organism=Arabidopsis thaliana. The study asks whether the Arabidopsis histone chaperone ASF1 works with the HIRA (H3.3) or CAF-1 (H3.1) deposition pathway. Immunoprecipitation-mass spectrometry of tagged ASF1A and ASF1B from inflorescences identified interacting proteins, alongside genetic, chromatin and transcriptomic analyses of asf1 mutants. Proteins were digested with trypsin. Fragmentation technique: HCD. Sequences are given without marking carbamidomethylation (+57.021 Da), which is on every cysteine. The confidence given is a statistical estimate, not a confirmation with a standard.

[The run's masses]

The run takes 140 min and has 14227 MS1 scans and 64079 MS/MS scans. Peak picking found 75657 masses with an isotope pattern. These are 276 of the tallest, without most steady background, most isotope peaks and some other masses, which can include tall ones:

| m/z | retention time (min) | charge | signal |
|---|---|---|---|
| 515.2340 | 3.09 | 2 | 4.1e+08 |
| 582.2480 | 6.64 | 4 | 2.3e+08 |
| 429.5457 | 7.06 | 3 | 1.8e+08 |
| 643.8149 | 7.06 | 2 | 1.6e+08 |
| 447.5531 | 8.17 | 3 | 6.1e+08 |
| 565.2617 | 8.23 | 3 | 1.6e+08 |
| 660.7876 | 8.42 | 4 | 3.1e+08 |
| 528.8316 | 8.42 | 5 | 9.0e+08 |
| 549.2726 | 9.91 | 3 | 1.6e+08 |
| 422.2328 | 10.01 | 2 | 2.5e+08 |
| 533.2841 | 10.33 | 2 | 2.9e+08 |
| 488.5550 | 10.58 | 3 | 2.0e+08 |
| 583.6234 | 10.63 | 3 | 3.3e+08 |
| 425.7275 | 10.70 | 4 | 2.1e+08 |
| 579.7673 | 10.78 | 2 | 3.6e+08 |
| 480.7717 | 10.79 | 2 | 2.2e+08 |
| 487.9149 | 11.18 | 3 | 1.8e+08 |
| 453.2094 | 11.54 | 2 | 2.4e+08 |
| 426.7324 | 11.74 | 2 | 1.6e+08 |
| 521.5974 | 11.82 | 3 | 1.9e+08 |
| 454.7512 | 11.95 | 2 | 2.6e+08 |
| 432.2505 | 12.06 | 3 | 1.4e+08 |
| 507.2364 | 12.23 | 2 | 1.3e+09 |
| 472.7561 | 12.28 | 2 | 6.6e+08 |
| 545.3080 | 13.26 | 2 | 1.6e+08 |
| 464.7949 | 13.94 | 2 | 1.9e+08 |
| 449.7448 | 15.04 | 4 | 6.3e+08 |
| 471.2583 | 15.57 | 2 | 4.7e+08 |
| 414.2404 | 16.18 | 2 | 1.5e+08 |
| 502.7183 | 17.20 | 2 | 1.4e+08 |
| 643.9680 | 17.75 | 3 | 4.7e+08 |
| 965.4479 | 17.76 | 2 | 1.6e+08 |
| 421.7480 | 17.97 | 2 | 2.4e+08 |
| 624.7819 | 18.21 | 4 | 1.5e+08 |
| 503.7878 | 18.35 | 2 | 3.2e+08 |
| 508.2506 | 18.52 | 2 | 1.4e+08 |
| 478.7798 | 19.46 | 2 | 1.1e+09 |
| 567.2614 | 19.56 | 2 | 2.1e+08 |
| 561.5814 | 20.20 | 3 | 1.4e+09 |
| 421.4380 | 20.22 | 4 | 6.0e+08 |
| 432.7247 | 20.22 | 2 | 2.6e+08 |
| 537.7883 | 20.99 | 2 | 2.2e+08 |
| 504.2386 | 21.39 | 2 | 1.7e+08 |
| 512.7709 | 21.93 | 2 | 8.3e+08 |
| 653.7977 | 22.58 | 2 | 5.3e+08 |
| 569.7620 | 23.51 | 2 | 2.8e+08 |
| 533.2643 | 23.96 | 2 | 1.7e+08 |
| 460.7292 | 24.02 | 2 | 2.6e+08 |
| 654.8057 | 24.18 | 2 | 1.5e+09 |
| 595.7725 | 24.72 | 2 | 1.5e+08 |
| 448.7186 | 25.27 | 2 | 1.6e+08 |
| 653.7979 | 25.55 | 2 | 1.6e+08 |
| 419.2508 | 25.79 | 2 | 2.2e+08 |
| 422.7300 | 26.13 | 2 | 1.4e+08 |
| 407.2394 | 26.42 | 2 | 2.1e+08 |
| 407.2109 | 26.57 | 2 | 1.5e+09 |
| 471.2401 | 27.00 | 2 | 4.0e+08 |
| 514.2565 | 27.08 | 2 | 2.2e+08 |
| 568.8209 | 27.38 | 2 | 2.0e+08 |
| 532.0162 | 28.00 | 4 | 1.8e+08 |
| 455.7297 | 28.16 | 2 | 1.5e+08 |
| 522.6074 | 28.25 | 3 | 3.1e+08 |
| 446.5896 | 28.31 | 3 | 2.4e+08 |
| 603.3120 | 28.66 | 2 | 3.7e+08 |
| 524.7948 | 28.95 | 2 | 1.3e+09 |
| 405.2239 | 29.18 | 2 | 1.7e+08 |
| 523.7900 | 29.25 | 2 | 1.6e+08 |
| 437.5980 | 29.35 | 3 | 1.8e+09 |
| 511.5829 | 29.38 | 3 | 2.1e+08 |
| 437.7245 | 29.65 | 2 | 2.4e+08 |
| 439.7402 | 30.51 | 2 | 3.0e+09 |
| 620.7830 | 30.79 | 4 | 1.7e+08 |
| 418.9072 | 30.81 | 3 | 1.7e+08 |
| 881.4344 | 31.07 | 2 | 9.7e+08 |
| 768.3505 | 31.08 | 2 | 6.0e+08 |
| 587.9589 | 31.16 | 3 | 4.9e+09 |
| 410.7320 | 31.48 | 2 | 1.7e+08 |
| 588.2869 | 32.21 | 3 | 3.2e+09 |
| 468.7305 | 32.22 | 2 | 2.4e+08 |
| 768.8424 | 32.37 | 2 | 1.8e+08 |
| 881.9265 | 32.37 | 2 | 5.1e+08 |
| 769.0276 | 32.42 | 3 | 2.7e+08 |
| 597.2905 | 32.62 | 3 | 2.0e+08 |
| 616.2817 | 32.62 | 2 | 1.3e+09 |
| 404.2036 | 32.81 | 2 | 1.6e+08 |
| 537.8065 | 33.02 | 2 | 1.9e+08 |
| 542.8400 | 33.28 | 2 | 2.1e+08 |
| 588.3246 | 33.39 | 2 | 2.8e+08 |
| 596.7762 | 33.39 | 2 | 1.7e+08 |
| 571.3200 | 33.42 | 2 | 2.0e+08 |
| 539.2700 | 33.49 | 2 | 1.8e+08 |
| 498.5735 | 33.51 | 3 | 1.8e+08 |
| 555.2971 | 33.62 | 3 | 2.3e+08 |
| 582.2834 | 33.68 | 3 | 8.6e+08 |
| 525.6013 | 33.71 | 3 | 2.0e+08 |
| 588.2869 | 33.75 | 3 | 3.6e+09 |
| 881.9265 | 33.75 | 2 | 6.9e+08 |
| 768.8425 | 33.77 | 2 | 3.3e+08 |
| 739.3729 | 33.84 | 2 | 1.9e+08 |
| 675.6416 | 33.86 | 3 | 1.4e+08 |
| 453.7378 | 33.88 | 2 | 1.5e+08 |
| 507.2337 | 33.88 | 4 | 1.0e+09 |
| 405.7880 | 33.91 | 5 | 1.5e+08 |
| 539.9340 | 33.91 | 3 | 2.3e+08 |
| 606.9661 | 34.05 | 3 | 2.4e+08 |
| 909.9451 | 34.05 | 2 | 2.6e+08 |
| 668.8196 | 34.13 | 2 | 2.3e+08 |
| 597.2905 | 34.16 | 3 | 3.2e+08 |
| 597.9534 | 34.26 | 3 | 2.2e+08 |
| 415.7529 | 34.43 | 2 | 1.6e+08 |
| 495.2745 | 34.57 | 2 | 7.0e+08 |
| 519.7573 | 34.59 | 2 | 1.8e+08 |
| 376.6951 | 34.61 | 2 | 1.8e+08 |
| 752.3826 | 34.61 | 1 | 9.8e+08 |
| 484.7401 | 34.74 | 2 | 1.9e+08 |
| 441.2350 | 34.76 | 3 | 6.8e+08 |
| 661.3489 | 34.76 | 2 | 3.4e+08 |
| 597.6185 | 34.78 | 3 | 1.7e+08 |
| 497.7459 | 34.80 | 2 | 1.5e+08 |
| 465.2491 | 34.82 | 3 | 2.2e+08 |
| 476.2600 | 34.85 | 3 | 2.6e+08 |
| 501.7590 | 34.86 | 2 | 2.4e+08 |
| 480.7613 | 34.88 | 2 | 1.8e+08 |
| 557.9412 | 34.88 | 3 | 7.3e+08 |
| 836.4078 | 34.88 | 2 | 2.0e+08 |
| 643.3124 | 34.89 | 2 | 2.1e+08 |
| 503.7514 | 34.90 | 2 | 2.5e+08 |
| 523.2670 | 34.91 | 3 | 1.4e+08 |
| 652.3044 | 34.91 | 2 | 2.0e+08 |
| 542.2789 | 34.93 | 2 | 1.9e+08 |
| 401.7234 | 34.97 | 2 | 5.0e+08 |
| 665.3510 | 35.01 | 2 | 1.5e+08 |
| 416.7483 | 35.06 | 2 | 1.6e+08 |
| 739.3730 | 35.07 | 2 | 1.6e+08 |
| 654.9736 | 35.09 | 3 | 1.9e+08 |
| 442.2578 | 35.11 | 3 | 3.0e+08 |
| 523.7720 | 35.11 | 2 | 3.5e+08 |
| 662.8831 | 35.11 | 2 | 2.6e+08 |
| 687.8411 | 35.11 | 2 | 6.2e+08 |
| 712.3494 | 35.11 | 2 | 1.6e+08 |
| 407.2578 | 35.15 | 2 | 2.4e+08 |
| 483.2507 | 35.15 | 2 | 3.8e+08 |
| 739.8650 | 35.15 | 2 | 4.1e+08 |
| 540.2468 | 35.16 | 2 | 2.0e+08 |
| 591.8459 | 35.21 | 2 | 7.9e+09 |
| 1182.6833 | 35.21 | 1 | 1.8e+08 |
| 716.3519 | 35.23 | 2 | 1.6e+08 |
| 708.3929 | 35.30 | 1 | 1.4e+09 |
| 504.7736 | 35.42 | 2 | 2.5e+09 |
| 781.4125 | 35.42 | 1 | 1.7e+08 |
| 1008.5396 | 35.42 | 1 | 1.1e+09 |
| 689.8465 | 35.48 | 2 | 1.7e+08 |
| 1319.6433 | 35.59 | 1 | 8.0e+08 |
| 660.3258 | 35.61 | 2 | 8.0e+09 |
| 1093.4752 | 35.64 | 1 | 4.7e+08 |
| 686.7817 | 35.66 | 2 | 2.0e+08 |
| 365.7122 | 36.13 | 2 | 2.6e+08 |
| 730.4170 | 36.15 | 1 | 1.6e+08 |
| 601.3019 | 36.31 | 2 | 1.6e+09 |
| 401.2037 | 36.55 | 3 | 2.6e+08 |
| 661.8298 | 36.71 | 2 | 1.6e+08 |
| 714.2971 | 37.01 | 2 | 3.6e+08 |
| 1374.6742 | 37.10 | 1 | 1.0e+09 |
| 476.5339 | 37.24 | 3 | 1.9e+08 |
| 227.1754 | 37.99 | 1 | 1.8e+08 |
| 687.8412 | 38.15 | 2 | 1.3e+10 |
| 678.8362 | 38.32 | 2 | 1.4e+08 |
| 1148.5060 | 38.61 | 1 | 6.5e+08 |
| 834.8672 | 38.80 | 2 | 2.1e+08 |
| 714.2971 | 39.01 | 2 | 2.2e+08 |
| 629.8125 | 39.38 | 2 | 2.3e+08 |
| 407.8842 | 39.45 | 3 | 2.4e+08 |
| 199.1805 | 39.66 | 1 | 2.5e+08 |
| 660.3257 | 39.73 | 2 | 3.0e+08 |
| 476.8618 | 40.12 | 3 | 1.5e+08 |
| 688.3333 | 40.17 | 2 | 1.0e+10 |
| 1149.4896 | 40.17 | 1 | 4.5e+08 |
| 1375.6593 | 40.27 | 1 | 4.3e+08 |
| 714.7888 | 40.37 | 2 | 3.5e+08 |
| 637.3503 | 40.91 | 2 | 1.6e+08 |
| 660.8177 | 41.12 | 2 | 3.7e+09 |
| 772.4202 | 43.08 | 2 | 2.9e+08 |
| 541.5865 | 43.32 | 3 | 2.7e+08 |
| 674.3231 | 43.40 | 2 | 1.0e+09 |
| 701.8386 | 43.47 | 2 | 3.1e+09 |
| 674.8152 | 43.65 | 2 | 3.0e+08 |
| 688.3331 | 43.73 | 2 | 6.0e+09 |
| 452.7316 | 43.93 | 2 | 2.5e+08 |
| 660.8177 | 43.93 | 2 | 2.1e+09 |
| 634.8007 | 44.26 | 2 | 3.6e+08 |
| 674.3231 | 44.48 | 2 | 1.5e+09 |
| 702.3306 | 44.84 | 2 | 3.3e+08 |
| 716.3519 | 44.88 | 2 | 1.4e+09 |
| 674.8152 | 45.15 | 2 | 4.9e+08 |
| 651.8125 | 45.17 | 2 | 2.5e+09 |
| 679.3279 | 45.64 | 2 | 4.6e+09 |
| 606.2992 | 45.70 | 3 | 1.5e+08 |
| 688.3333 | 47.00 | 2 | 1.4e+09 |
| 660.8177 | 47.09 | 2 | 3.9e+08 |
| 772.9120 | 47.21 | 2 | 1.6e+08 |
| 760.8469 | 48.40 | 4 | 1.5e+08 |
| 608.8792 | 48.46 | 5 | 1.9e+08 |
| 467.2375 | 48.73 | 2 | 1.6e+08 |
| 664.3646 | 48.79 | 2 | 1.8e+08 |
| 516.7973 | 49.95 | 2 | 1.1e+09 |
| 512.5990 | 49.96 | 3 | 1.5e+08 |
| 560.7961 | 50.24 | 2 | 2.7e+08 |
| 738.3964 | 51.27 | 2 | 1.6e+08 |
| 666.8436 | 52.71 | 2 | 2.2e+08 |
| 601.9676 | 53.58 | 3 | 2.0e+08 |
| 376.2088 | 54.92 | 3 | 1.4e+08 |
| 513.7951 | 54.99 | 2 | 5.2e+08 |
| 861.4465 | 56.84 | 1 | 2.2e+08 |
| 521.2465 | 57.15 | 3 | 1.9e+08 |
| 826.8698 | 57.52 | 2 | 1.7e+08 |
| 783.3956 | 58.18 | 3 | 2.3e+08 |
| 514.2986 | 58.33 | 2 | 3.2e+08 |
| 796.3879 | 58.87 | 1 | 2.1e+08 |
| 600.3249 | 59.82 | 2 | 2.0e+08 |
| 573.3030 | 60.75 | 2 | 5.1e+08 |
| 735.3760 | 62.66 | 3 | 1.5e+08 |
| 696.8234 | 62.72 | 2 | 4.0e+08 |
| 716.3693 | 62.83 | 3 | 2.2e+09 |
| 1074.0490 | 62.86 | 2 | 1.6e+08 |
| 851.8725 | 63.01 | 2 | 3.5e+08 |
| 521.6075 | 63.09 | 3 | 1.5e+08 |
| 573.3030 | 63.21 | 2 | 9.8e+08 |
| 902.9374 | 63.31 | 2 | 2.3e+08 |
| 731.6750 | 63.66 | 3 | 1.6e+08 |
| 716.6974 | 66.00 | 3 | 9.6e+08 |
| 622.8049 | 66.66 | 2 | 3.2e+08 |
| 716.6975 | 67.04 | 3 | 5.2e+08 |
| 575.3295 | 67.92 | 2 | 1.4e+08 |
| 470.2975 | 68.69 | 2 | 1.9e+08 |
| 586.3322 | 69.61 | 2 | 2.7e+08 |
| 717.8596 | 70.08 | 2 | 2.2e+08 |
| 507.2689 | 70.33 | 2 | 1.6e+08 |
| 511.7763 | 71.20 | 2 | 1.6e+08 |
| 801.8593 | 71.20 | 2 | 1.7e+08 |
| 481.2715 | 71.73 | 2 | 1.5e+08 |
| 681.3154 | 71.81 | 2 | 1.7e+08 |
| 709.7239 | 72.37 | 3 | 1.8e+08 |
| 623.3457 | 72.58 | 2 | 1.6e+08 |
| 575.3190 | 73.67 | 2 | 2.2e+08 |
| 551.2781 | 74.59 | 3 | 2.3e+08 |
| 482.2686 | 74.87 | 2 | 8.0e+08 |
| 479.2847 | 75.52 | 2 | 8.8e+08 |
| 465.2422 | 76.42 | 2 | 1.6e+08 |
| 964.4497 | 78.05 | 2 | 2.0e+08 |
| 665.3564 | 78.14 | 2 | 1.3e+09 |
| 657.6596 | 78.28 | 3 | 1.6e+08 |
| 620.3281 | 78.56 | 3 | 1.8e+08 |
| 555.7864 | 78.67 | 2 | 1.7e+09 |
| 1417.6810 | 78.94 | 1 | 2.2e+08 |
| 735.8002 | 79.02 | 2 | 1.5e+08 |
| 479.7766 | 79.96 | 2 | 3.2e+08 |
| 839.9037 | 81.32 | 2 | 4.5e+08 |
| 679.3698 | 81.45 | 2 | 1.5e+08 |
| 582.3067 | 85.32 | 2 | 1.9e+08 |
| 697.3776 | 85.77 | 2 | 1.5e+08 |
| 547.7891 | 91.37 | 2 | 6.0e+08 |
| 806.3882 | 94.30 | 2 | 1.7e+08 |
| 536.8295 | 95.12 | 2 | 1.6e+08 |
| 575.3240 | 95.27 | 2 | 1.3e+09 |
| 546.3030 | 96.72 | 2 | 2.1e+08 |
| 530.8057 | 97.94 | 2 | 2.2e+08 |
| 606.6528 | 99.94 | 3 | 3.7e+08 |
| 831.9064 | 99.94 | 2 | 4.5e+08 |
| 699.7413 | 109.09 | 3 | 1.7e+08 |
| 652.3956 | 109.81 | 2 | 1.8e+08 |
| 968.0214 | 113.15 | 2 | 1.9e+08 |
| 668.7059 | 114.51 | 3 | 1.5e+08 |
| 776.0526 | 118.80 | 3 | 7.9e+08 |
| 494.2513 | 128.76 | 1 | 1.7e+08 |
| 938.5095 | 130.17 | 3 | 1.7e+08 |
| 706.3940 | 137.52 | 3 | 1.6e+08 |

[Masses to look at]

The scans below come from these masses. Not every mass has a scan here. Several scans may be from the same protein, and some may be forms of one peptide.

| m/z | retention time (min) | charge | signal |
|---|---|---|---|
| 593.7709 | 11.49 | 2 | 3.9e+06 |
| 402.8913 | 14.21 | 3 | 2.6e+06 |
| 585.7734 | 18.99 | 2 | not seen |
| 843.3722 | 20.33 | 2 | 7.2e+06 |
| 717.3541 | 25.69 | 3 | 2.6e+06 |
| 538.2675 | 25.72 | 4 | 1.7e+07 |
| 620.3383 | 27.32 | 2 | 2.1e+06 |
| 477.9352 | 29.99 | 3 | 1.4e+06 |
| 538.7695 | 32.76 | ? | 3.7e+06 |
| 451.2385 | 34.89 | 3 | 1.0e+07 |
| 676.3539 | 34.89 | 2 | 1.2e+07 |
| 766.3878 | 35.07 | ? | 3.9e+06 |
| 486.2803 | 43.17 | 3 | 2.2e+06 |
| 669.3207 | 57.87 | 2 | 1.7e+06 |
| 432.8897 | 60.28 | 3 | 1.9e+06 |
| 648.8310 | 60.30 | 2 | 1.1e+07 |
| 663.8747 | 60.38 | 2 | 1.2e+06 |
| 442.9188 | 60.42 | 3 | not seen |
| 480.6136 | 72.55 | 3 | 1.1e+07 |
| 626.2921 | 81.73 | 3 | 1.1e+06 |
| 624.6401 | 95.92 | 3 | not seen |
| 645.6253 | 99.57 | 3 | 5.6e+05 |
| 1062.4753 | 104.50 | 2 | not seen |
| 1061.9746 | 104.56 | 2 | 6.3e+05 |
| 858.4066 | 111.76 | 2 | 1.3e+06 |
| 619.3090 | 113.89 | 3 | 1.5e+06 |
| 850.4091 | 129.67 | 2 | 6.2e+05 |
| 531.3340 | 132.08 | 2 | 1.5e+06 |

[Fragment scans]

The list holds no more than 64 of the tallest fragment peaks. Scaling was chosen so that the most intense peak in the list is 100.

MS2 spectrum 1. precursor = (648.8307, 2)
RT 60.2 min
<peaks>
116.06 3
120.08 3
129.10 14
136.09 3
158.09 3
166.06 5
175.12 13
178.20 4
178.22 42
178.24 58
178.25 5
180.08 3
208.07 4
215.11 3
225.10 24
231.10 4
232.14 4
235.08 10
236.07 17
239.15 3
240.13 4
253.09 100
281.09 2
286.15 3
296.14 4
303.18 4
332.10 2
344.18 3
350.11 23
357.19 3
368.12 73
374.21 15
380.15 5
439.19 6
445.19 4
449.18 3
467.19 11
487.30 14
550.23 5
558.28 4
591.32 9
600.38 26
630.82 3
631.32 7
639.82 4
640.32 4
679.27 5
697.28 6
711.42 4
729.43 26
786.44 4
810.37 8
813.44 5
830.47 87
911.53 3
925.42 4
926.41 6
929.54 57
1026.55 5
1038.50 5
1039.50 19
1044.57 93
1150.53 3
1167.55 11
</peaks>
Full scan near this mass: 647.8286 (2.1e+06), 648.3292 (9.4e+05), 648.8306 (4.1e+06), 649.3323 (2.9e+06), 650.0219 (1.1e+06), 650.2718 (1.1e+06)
Peptide: DHDVTELIAAGR
Match confidence: high
Peak assignments: 158.09 y1-NH3 | 175.12 y1 | 215.11 y2-NH3 | 225.10 a2 | 231.10 TE internal | 232.14 y2 | 235.08 b2-H2O | 253.09 b2 | 286.15 y3-NH3 | 303.18 y3 | 344.18 TEL internal | 350.11 b3-H2O | 357.19 y4-NH3 | 368.12 b3 | 374.21 y4 | 439.19 a4 | 445.19 DVTE internal | 449.18 b4-H2O | 467.19 b4 | 487.30 y5 | 550.23 b5-H2O | 591.32 y11^2 | 600.38 y6 | 639.82 prec-H2O^2 | 640.32 prec-NH3^2 | 679.27 b6-H2O | 697.28 b6 | 711.42 y7-H2O | 729.43 y7 | 810.37 b7 | 813.44 y8-NH3 | 830.47 y8 | 911.53 y9-H2O | 929.54 y9 | 1026.55 y10-H2O | 1044.57 y10

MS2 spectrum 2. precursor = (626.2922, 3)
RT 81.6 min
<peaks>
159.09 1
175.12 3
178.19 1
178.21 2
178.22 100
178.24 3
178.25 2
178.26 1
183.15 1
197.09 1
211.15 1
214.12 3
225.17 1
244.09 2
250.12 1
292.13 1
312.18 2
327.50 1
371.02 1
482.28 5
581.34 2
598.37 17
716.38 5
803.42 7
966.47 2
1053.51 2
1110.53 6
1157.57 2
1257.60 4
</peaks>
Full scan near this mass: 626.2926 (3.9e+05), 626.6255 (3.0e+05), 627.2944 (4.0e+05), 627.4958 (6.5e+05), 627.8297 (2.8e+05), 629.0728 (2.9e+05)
Peptide: VNENYFGSYSSFGIHR
Match confidence: high
Peak assignments: 175.12 y1 | 197.09 b2-NH3 | 214.12 b2 | 292.13 FGS internal | 312.18 y2 | 482.28 y4 | 716.38 y6 | 803.42 y7 | 966.47 y8 | 1053.51 y9 | 1110.53 y10 | 1257.60 y11

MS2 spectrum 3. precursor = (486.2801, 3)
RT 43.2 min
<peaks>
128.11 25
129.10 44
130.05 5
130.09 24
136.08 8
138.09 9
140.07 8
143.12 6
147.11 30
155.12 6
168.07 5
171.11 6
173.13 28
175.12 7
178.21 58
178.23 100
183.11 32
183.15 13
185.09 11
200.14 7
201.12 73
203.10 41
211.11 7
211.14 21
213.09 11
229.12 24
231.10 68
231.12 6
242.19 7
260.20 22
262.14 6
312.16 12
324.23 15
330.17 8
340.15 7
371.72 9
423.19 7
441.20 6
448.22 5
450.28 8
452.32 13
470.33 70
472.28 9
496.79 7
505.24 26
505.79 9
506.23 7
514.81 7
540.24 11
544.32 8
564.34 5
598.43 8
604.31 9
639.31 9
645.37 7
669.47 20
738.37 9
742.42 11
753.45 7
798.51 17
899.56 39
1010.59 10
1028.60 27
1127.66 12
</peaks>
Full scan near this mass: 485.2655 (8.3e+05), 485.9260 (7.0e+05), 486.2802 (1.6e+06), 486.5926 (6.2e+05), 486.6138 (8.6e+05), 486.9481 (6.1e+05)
Peptide: VTEVETEAKPLLK
Match confidence: high
Peak assignments: 129.10 y1-H2O | 130.09 y1-NH3 | 147.11 y1 | 173.13 a2 | 183.11 b2-H2O | 183.15 PL-CO internal | 200.14 AK internal | 201.12 b2 | 203.10 TE-CO internal | 211.11 EV-H2O internal | 211.14 PL internal | 213.09 TE-H2O internal | 229.12 EV internal | 231.10 TE internal | 242.19 y2-H2O | 260.20 y2 | 312.16 b3-H2O | 324.23 PLL internal | 330.17 b3 | 450.28 y8^2 | 452.32 y4-H2O | 470.33 y4 | 505.79 y9-H2O^2 | 514.81 y9^2 | 564.34 y10^2 | 598.43 y5 | 669.47 y6 | 798.51 y7 | 899.56 y8 | 1010.59 y9-H2O | 1028.60 y9 | 1127.66 y10

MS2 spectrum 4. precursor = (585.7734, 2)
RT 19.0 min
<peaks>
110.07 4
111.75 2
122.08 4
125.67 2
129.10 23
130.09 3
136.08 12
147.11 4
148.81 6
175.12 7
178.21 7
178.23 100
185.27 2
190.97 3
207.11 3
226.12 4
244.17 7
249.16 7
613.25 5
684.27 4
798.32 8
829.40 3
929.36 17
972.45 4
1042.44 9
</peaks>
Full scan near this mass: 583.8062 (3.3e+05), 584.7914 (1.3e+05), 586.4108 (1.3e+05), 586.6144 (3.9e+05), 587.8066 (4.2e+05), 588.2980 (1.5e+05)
Peptide: KLMNAYCDR
Match confidence: high
Peak assignments: 136.08 Imm-Y | 175.12 y1 | 613.25 y4 | 684.27 y5 | 798.32 y6 | 929.36 y7 | 1042.44 y8

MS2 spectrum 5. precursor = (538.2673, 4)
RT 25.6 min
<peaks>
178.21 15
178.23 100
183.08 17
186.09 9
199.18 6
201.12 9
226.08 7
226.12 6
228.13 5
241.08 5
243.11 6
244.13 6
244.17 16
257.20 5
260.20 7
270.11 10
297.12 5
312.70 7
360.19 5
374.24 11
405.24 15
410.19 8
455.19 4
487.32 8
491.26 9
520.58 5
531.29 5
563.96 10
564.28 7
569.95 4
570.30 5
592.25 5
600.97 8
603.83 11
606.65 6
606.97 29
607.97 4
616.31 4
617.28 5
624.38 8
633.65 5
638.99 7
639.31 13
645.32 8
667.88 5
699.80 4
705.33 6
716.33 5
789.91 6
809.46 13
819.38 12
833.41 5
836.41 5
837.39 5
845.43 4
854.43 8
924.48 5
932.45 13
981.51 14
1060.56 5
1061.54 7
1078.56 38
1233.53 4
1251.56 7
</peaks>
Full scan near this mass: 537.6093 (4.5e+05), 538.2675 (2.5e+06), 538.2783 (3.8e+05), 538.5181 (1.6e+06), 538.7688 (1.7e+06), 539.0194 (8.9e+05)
Peptide: (+42.01)-SANQEEDKKPGDGGAHINLK
Match confidence: high
Peak assignments: 183.08 b2-H2O | 186.09 GGA internal | 244.17 y4^2 | 260.20 y2 | 270.11 PGD internal | 297.12 b3-H2O | 312.70 y5^2 | 360.19 y11^3 | 374.24 y3 | 405.24 y8^2 | 455.19 PGDGGA internal | 487.32 y4 | 491.26 y10^2 | 569.95 y16^3 | 603.83 y12^2 | 624.38 y5 | 667.88 y13^2 | 699.80 b13^2 | 789.91 y15^2 | 809.46 y8 | 845.43 y16-H2O^2 | 854.43 y16^2 | 924.48 y9 | 981.51 y10 | 1060.56 y11-H2O | 1061.54 y11-NH3 | 1078.56 y11

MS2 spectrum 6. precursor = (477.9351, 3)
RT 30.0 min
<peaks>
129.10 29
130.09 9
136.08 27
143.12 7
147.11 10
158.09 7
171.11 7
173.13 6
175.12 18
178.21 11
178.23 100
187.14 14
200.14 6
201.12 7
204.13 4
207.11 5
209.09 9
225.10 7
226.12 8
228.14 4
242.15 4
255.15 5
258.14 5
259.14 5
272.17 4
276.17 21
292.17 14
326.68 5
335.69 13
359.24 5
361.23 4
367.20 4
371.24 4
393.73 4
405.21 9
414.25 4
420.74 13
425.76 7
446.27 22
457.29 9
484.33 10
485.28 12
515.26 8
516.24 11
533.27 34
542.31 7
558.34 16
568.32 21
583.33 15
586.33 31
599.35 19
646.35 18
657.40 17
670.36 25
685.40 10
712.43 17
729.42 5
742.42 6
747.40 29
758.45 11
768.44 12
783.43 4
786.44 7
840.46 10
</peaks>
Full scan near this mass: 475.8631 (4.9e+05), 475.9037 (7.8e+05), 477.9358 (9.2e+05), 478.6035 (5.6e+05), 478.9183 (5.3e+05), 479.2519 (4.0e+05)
Peptide: RLSGATVTIQETR
Match confidence: high
Peak assignments: 158.09 y1-NH3 | 175.12 y1 | 258.14 LSG internal | 259.14 y2-NH3 | 276.17 y2 | 393.73 b8^2 | 405.21 y3 | 414.25 b4 | 457.29 a5 | 485.28 b5 | 515.26 y4-H2O | 516.24 y4-NH3 | 533.27 y4 | 558.34 a6 | 568.32 b6-H2O | 586.33 b6 | 646.35 y5 | 657.40 a7 | 685.40 b7 | 747.40 y6 | 758.45 a8 | 768.44 b8-H2O | 786.44 b8

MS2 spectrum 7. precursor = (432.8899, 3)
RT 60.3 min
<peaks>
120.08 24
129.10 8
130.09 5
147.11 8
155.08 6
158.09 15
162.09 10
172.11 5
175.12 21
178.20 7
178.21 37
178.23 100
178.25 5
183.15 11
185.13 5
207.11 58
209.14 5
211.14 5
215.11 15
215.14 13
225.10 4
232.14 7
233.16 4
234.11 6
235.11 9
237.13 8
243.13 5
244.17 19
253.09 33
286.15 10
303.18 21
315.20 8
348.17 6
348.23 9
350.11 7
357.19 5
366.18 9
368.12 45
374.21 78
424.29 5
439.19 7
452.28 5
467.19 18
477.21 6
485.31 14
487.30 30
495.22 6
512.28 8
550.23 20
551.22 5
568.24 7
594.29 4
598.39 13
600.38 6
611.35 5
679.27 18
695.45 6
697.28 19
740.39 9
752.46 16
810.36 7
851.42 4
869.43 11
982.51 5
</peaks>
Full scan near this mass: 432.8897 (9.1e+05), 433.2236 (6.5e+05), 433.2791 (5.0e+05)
Same neutral mass as scan 1, at another charge and at about the same time. Recurring here: scan 1's b6, b7, y1, y2, y3, y4, y5 and y6.
Peptide: DHDVTELIAAGR
Match confidence: high
Peak assignments: 158.09 y1-NH3 | 175.12 y1 | 185.13 IA internal | 215.11 y2-NH3 | 215.14 EL-CO internal | 225.10 a2 | 232.14 y2 | 243.13 EL internal | 253.09 b2 | 286.15 y3-NH3 | 303.18 y3 | 350.11 b3-H2O | 357.19 y4-NH3 | 368.12 b3 | 374.21 y4 | 439.19 a4 | 467.19 b4 | 487.30 y5 | 550.23 b5-H2O | 568.24 b5 | 600.38 y6 | 679.27 b6-H2O | 697.28 b6 | 810.36 b7
Looks chimeric with: IGPLGLAPK [z=2] - 147.11 y1 | 244.17 y2 | 315.20 y3 | 485.31 y5 | 598.39 y6 | 695.45 y7 | 752.46 y8

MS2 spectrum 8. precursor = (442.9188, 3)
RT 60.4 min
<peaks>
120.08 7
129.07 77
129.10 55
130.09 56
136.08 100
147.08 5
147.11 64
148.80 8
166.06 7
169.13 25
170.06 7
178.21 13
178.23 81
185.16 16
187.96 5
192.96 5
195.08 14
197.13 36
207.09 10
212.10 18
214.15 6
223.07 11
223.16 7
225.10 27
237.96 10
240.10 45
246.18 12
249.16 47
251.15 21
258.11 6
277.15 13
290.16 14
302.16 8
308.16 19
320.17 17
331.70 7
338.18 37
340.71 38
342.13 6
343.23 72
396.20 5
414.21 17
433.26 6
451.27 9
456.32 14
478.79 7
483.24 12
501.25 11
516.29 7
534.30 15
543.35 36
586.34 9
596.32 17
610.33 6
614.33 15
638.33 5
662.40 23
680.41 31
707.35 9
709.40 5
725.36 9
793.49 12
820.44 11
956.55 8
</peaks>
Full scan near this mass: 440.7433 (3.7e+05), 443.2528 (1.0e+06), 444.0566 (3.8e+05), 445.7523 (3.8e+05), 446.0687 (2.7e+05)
Peptide: EQIYLHSLPVK
Match confidence: high
Peak assignments: 129.10 y1-H2O | 130.09 y1-NH3 | 136.08 Imm-Y | 147.11 y1 | 240.10 b2-H2O | 246.18 y2 | 258.11 b2 | 320.17 LHS-H2O internal | 331.70 y6-H2O^2 | 338.18 LHS internal | 340.71 y6^2 | 343.23 y3 | 414.21 YLH internal | 451.27 LHSL internal | 456.32 y4 | 478.79 y8^2 | 501.25 YLHS internal | 543.35 y5 | 662.40 y6-H2O | 680.41 y6 | 793.49 y7 | 956.55 y8

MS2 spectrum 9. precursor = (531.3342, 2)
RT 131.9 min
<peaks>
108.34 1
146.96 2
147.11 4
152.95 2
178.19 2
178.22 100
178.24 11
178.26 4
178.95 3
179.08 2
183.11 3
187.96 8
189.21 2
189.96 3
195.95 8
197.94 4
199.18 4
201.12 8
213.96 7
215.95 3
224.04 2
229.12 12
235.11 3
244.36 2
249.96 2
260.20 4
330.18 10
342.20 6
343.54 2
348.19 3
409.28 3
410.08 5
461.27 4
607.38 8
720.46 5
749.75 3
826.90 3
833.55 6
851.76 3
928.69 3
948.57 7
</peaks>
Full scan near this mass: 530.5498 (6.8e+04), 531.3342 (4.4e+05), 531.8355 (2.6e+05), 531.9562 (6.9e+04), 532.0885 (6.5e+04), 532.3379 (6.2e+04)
Peptide: IDLLFSLIK
Match confidence: high
Peak assignments: 147.11 y1 | 201.12 a2 | 229.12 b2 | 260.20 y2 | 330.18 LFS-H2O internal | 342.20 b3 | 348.19 LFS internal | 461.27 LLFS internal | 607.38 y5 | 720.46 y6 | 833.55 y7 | 948.57 y8

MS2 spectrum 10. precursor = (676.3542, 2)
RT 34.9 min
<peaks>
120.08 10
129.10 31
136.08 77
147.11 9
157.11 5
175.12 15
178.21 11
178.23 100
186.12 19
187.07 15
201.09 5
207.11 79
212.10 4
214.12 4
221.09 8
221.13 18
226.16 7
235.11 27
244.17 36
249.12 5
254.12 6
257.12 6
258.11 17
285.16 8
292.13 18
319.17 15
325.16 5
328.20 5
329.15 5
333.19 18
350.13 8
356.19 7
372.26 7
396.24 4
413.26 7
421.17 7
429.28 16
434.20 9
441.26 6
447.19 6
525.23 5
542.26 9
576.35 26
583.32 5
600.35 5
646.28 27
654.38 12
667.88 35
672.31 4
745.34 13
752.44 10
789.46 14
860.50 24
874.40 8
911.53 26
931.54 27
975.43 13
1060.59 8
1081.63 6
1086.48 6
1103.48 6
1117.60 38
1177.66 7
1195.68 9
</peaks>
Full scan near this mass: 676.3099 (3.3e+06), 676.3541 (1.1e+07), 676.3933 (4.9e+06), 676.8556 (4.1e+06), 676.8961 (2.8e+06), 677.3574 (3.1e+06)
Peptide: AYGEAANVFGKPK
Match confidence: high
Peak assignments: 120.08 Imm-F | 129.10 y1-H2O | 136.08 Imm-Y | 147.11 y1 | 186.12 GK internal | 187.07 GE internal | 201.09 EA internal | 207.11 a2 | 214.12 NV internal | 221.09 YG internal | 226.16 y2-H2O | 235.11 b2 | 244.17 y2 | 257.12 AAN internal | 258.11 GEA internal | 285.16 ANV internal | 292.13 b3 | 329.15 GEAA internal | 333.19 FGK internal | 350.13 YGE internal | 356.19 AANV internal | 372.26 y3 | 421.17 b4 | 429.28 y4 | 576.35 y5 | 789.46 y7 | 860.50 y8 | 931.54 y9 | 1060.59 y10 | 1117.60 y11

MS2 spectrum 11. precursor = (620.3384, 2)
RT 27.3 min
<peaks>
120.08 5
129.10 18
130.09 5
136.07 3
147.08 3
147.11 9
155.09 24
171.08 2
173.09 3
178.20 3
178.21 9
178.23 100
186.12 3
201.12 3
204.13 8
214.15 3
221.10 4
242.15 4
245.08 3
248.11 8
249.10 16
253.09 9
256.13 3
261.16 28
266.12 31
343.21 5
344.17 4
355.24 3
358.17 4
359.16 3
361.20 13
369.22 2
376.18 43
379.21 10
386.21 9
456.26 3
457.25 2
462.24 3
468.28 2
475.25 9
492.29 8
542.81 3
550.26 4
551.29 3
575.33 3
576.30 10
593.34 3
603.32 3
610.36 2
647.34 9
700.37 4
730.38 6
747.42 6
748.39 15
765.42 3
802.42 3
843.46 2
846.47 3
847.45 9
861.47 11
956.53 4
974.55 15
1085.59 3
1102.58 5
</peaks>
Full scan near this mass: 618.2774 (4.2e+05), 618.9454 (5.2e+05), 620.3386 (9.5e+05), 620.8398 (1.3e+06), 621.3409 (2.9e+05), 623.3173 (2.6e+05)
Peptide: HQLITATVN(+0.98)GGK
Match confidence: high
Peak assignments: 129.10 y1-H2O | 130.09 y1-NH3 | 147.11 y1 | 173.09 TA internal | 186.12 y2-H2O | 201.12 TV internal | 204.13 y2 | 214.15 QL-CO internal | 242.15 QL internal | 248.11 b2-H2O | 249.10 b2-NH3 | 261.16 y3 | 266.12 b2 | 358.17 y4-H2O | 359.16 y4-NH3 | 361.20 b3-H2O | 376.18 y4 | 379.21 b3 | 475.25 y5 | 492.29 b4 | 542.81 y11-H2O^2 | 575.33 b5-H2O | 576.30 y6 | 593.34 b5 | 647.34 y7 | 730.38 y8-H2O | 747.42 b7-H2O | 748.39 y8 | 765.42 b7 | 843.46 y9-H2O | 861.47 y9 | 956.53 y10-H2O | 974.55 y10 | 1085.59 y11-NH3

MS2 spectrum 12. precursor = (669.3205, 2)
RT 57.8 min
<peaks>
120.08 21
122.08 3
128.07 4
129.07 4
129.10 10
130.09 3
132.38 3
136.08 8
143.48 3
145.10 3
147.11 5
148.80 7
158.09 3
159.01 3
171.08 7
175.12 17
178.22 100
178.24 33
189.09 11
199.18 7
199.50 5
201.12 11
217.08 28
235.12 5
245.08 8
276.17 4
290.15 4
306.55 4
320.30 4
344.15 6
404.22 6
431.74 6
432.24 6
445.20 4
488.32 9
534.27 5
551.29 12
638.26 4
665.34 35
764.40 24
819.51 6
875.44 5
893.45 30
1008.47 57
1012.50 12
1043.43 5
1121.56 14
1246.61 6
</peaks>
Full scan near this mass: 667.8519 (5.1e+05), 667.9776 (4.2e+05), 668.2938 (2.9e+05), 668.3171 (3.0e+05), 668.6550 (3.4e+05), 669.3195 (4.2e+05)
Peptide: TDIDEVNFQTR
Match confidence: high
Peak assignments: 120.08 Imm-F | 158.09 y1-NH3 | 175.12 y1 | 189.09 a2 | 217.08 b2 | 245.08 DE internal | 276.17 y2 | 344.15 DID internal | 404.22 y3 | 445.20 b4 | 534.27 y4-NH3 | 551.29 y4 | 665.34 y5 | 764.40 y6 | 875.44 y7-H2O | 893.45 y7 | 1008.47 y8 | 1121.56 y9

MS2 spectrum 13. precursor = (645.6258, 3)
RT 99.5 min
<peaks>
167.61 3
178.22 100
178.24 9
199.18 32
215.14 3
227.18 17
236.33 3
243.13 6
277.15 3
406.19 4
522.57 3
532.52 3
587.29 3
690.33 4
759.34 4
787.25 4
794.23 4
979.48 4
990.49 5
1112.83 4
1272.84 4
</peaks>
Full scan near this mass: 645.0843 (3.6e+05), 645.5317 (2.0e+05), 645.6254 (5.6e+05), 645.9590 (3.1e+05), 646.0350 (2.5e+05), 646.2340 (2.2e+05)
Peptide: not identified

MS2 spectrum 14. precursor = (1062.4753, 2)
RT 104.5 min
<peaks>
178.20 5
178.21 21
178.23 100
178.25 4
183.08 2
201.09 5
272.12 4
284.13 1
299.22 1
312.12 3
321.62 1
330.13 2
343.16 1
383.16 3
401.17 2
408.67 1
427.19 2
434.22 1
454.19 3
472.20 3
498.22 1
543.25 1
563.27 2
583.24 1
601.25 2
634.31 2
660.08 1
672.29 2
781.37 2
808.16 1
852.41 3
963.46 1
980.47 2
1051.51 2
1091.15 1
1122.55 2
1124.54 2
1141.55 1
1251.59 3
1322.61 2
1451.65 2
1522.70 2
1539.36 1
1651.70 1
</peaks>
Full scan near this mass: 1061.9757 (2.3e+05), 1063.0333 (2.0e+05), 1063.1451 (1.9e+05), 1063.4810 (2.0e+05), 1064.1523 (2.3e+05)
Peptide: EAEAAEAEAEAAQAFAEEASK at M+1
Match confidence: high
Peak assignments: 183.08 b2-H2O | 201.09 b2 | 272.12 AEA internal | 312.12 b3-H2O | 330.13 b3 | 383.16 b4-H2O | 401.17 b4 | 434.22 y4 | 454.19 b5-H2O | 472.20 b5 | 563.27 y5 | 583.24 b6-H2O | 601.25 b6 | 634.31 y6 | 672.29 b7 | 781.37 y7 | 852.41 y8 | 980.47 y9 | 1051.51 y10 | 1122.55 y11 | 1251.59 y12 | 1322.61 y13 | 1451.65 y14 | 1522.70 y15

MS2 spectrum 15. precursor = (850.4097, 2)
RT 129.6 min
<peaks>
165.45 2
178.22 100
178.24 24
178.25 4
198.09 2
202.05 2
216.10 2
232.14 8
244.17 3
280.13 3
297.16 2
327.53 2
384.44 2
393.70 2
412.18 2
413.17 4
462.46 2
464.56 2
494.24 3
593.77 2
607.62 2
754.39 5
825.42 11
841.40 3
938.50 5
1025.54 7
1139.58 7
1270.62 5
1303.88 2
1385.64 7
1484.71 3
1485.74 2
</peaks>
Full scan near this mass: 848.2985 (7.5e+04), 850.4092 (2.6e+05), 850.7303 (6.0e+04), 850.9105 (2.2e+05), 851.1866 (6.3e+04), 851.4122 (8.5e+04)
Peptide: QSVDMNSIAFLFDGR
Match confidence: high
Peak assignments: 198.09 b2-H2O | 216.10 b2 | 232.14 y2 | 297.16 b3-H2O | 412.18 b4-H2O | 413.17 b4-NH3 | 494.24 y4 | 754.39 y6 | 825.42 y7 | 841.40 prec-H2O^2 | 938.50 y8 | 1025.54 y9 | 1139.58 y10 | 1270.62 y11 | 1385.64 y12 | 1484.71 y13

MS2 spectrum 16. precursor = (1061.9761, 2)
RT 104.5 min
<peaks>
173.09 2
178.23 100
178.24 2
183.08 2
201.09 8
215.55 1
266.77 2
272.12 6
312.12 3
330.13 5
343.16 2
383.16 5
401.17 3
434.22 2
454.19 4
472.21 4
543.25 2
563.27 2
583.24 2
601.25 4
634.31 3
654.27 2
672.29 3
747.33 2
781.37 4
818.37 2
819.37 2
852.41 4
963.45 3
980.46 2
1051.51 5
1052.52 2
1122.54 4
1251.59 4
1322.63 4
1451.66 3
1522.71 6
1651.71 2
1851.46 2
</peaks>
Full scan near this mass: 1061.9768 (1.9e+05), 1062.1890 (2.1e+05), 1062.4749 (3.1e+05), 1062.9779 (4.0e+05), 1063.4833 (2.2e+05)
Peptide: EAEAAEAEAEAAQAFAEEASK
Match confidence: high
Peak assignments: 173.09 a2 | 183.08 b2-H2O | 201.09 b2 | 272.12 AEA internal | 312.12 b3-H2O | 330.13 b3 | 343.16 AEAA internal | 383.16 b4-H2O | 401.17 b4 | 434.22 y4 | 454.19 b5-H2O | 472.21 b5 | 563.27 y5 | 583.24 b6-H2O | 601.25 b6 | 634.31 y6 | 654.27 b7-H2O | 672.29 b7 | 781.37 y7 | 852.41 y8 | 963.45 y9-NH3 | 980.46 y9 | 1051.51 y10 | 1122.54 y11 | 1251.59 y12 | 1322.63 y13 | 1451.66 y14 | 1522.71 y15

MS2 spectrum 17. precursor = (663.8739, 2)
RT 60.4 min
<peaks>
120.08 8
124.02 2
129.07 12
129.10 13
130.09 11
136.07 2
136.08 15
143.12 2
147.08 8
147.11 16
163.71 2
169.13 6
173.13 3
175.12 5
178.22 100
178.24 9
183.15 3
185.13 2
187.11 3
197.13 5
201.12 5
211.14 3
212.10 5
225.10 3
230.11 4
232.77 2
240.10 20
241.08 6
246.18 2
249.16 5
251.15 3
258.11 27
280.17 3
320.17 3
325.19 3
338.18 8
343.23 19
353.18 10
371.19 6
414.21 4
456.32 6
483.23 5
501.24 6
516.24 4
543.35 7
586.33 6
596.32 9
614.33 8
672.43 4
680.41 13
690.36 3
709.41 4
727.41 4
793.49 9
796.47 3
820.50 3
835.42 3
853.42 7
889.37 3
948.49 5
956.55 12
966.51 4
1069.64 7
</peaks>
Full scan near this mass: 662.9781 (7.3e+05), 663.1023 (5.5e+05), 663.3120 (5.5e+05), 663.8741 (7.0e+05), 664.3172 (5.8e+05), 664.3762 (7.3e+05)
The same neutral mass as scan 8, at another charge and at about the same time. Recurring here: that scan's y1, y2, y3, y4, y5, y6, y7 and y8.
Peptide: EQIYLHSLPVK
Match confidence: high
Peak assignments: 129.10 y1-H2O | 130.09 y1-NH3 | 136.08 Imm-Y | 147.11 y1 | 169.13 PV-CO internal | 173.13 SL-CO internal | 183.15 LP-CO internal | 197.13 PV internal | 201.12 SL internal | 211.14 LP internal | 225.10 HS internal | 230.11 a2 | 240.10 b2-H2O | 241.08 b2-NH3 | 246.18 y2 | 251.15 LH internal | 258.11 b2 | 320.17 LHS-H2O internal | 338.18 LHS internal | 343.23 y3 | 353.18 b3-H2O | 371.19 b3 | 414.21 YLH internal | 456.32 y4 | 501.24 YLHS internal | 516.24 b4-H2O | 543.35 y5 | 680.41 y6 | 793.49 y7 | 853.42 b7-H2O | 956.55 y8 | 966.51 b8-H2O | 1069.64 y9

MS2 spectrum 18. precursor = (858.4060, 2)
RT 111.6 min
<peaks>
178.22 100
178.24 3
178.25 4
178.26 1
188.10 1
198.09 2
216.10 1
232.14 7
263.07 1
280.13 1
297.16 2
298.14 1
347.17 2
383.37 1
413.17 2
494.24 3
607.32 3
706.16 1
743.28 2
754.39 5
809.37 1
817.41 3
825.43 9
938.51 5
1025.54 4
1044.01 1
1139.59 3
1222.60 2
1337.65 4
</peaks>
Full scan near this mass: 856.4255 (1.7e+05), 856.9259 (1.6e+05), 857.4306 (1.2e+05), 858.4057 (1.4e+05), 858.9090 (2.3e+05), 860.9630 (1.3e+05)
Relative to scan 15, the neutral mass is about 15.99 Da heavier. The peaks in common include scan 15's b2, y2, y4, y6, y7, y8, y9 and y10.
Peptide: QSVDM(+15.99)NSIAFLFDGR
Match confidence: high
Peak assignments: 188.10 a2 | 198.09 b2-H2O | 216.10 b2 | 232.14 y2 | 297.16 b3-H2O | 298.14 b3-NH3 | 347.17 y3 | 413.17 b4-NH3 | 494.24 y4 | 607.32 y5 | 754.39 y6 | 825.43 y7 | 938.51 y8 | 1025.54 y9 | 1139.59 y10 | 1337.65 y12-CH4SO

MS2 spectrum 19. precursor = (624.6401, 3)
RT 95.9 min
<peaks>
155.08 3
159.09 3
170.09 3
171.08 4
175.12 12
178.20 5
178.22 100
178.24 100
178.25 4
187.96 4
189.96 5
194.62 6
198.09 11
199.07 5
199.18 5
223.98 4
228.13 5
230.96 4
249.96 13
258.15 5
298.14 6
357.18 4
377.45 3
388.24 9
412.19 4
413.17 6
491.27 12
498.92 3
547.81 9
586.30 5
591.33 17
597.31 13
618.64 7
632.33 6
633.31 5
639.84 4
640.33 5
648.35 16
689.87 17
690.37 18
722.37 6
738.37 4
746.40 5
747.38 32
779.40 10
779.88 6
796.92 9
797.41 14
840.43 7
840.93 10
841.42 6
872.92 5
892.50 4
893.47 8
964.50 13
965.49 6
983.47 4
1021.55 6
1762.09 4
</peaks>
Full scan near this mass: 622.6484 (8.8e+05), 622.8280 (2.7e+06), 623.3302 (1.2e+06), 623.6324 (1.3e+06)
Peptide: QSVDM(+15.99)NSIAFLFDGRR
Match confidence: fairly high
Peak assignments: 175.12 y1 | 194.62 y3^2 | 198.09 b2-H2O | 199.07 b2-NH3 | 298.14 b3-NH3 | 388.24 y3 | 412.19 b4-H2O | 413.17 b4-NH3 | 491.27 y8^2 | 547.81 y9^2 | 591.33 y10^2 | 618.64 prec-H2O^3 | 632.33 y5-H2O | 633.31 y5-NH3 | 639.84 y11-NH3^2 | 640.33 y11-NH3^2 M+1 | 648.35 y11^2 | 746.40 y6-NH3 | 893.47 y7-NH3 | 964.50 y8-NH3

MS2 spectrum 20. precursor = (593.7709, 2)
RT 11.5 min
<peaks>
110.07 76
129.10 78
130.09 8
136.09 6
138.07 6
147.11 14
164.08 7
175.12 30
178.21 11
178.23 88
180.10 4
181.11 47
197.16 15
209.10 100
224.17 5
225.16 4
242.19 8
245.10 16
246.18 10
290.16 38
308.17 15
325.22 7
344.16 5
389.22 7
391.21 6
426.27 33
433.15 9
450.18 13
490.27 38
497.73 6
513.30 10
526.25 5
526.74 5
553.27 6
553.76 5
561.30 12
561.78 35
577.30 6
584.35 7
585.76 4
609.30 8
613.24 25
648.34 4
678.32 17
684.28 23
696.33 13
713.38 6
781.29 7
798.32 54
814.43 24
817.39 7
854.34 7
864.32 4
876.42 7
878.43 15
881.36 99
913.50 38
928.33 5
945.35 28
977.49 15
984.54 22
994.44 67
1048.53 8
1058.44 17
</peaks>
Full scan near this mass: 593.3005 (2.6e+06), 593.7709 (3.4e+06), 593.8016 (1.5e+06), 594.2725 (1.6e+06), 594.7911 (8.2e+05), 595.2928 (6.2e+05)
Relative to scan 4, this peptide measures about 15.99 Da heavier. Recurring here: that scan's y1, y4, y5 and y6. Shifted by that mass: that scan's y7 to 945.35, y8 to 1058.44.
Peptide: KLM(+15.99)NAYCDR
Match confidence: high
Peak assignments: 175.12 y1 | 224.17 b2-H2O | 225.16 b2-NH3 | 242.19 b2 | 325.22 b3-CH4SO | 389.22 b3 | 433.15 y3-NH3 | 450.18 y3 | 613.24 y4 | 684.28 y5 | 781.29 y6-NH3 | 798.32 y6 | 881.36 y7-CH4SO | 928.33 y7-NH3 | 945.35 y7 | 994.44 y8-CH4SO | 1058.44 y8

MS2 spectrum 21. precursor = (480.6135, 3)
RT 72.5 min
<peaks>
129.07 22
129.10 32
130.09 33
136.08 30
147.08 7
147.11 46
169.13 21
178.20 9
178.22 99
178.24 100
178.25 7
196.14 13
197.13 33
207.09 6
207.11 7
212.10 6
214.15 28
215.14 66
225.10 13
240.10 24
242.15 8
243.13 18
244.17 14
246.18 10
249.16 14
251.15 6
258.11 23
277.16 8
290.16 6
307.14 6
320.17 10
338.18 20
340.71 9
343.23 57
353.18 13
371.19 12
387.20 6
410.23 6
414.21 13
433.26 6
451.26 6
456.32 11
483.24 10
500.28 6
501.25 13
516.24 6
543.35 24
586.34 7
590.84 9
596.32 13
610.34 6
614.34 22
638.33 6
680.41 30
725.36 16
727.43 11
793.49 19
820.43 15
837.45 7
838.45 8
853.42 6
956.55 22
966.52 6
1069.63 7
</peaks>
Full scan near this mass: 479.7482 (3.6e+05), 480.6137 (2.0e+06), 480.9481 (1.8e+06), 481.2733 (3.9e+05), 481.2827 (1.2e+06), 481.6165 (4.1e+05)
Peptide: LEQIYLHSLPVK
Match confidence: low
Close rivals: IEQIYLHSLPVK, low
These differ only by I and L, which have the same mass.
Peak assignments (first sequence): 129.10 y1-H2O | 130.09 y1-NH3 | 136.08 Imm-Y | 147.11 y1 | 215.14 a2 | 243.13 b2 | 246.18 y2 | 320.17 LHS-H2O internal | 338.18 LHS internal | 340.71 y6^2 | 343.23 y3 | 353.18 b3-H2O | 371.19 b3 | 414.21 YLH internal | 451.26 LHSL internal | 456.32 y4 | 543.35 y5 | 590.84 y10-NH3^2 | 680.41 y6 | 793.49 y7 | 956.55 y8 | 1069.63 y9

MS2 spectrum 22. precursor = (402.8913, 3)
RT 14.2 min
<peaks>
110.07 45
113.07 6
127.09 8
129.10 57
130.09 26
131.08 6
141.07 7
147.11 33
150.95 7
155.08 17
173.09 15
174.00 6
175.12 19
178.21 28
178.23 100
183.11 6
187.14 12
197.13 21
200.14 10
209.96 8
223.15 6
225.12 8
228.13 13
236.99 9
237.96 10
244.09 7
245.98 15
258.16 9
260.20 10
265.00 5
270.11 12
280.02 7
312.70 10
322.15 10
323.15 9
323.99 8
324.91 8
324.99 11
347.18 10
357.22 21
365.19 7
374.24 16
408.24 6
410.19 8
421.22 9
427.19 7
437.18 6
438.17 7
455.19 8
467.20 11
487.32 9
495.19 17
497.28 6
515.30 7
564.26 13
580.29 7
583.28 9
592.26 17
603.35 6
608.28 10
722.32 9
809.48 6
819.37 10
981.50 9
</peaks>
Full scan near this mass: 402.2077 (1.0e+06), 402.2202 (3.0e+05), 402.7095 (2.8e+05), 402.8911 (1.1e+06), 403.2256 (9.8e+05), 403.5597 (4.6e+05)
Against scan 5, the neutral mass is about 943.39 Da lighter. Recurring here: scan 5's y2, y3, y4, y5^2 and y10.
Peptide: KPGDGGAHINLK
Match confidence: high
Peak assignments: 110.07 Imm-H | 129.10 y1-H2O | 130.09 y1-NH3 | 147.11 y1 | 260.20 y2 | 270.11 PGD internal | 312.70 y5^2 | 323.15 GGAH internal | 365.19 HIN internal | 374.24 y3 | 455.19 PGDGGA internal | 487.32 y4 | 583.28 b7 | 981.50 y10

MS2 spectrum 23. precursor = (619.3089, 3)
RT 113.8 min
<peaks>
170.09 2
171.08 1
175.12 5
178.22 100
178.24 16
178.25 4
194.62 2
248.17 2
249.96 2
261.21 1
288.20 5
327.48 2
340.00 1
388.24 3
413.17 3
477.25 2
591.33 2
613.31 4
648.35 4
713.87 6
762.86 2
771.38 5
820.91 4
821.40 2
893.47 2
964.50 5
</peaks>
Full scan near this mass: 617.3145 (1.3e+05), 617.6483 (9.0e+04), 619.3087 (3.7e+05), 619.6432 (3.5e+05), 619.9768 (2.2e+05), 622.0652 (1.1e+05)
Relative to scan 19, this peptide measures about 15.99 Da lighter. Recurring here: scan 19's y1, y3, y3^2, y10^2 and y11^2.
Peptide: QSVDMNSIAFLFDGRR
Match confidence: fairly high
Peak assignments: 175.12 y1 | 194.62 y3^2 | 388.24 y3 | 413.17 b4-NH3 | 591.33 y10^2 | 613.31 prec-H2O^3 | 648.35 y11^2 | 713.87 y12^2 | 762.86 y13-NH3^2 | 771.38 y13^2 | 820.91 y14^2 | 893.47 y7-NH3 | 964.50 y8-NH3

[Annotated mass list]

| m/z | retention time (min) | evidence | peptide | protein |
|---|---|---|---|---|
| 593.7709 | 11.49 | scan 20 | KLM(+15.99)NAYCDR | SUMO1 (or a close relative) |
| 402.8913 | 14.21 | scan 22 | KPGDGGAHINLK | SUMO1 |
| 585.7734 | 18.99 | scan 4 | KLMNAYCDR | SUMO1 (or a close relative) |
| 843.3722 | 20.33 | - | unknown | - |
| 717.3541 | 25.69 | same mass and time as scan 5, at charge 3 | (+42.01)-SANQEEDKKPGDGGAHINLK | SUMO1 |
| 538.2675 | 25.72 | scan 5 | (+42.01)-SANQEEDKKPGDGGAHINLK | SUMO1 |
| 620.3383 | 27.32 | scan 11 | HQLITATVN(+0.98)GGK | PSBP1 (or a close relative) |
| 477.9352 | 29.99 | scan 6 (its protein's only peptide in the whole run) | RLSGATVTIQETR | FLK (rests on one peptide) |
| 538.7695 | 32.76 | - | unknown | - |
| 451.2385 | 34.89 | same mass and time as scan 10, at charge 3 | AYGEAANVFGKPK | PSBP1 |
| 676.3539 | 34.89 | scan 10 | AYGEAANVFGKPK | PSBP1 |
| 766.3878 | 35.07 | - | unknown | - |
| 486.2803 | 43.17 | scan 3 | VTEVETEAKPLLK | TIC |
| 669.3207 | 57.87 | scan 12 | TDIDEVNFQTR | TRB1 |
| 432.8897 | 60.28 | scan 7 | DHDVTELIAAGR | RPP2C |
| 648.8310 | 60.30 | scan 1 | DHDVTELIAAGR | RPP2C |
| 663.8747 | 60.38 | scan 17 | EQIYLHSLPVK | RPS2C (or a close relative) |
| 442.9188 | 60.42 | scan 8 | EQIYLHSLPVK | RPS2C (or a close relative) |
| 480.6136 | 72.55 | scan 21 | LEQIYLHSLPVK (I or L uncertain) | RPS2C (or a close relative) |
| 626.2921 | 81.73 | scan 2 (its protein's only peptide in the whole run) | VNENYFGSYSSFGIHR | PRMT3 (rests on one peptide) |
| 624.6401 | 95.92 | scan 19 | QSVDM(+15.99)NSIAFLFDGRR | SUMO1 |
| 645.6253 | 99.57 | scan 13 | unknown | - |
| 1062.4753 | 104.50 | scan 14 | EAEAAEAEAEAAQAFAEEASK at M+1 | TRB1 |
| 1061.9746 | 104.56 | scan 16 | EAEAAEAEAEAAQAFAEEASK | TRB1 |
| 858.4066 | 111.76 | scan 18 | QSVDM(+15.99)NSIAFLFDGR | SUMO1 |
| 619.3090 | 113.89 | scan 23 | QSVDMNSIAFLFDGRR | SUMO1 |
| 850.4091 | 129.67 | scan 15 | QSVDMNSIAFLFDGR | SUMO1 |
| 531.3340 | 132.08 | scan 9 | IDLLFSLIK | RPP2C |

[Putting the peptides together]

- Scans 1, 7 and 9: 2 peptides of Large ribosomal subunit protein P2x (RPP2C, Q9LH85). These scans cover residues 39-59 of its 115 residues.
- Scans 4, 5, 15, 18, 19, 20, 22 and 23: 5 peptides of Small ubiquitin-related modifier 1 (SUMO1, P55852). These scans cover residues 2-21 and 42-66 of its 100 residues. 1 of the peptides could also come from a close relative.
- Scans 8, 17 and 21: 2 peptides of Small ribosomal subunit protein uS5x (RPS2C, P49688). These scans cover residues 72-83 of its 285 residues. Each could also come from a close relative.
- Scans 10 and 11: 2 peptides of Oxygen-evolving enhancer protein 2-1, chloroplastic (PSBP1, Q42029). These scans cover residues 78-90 and 221-232 of its 263 residues. 1 of the peptides could also come from a close relative.
- Scans 12, 14 and 16: 2 peptides of Telomere repeat-binding factor 1 (TRB1, Q8VWK4). These scans cover residues 214-224 and 266-286 of its 300 residues.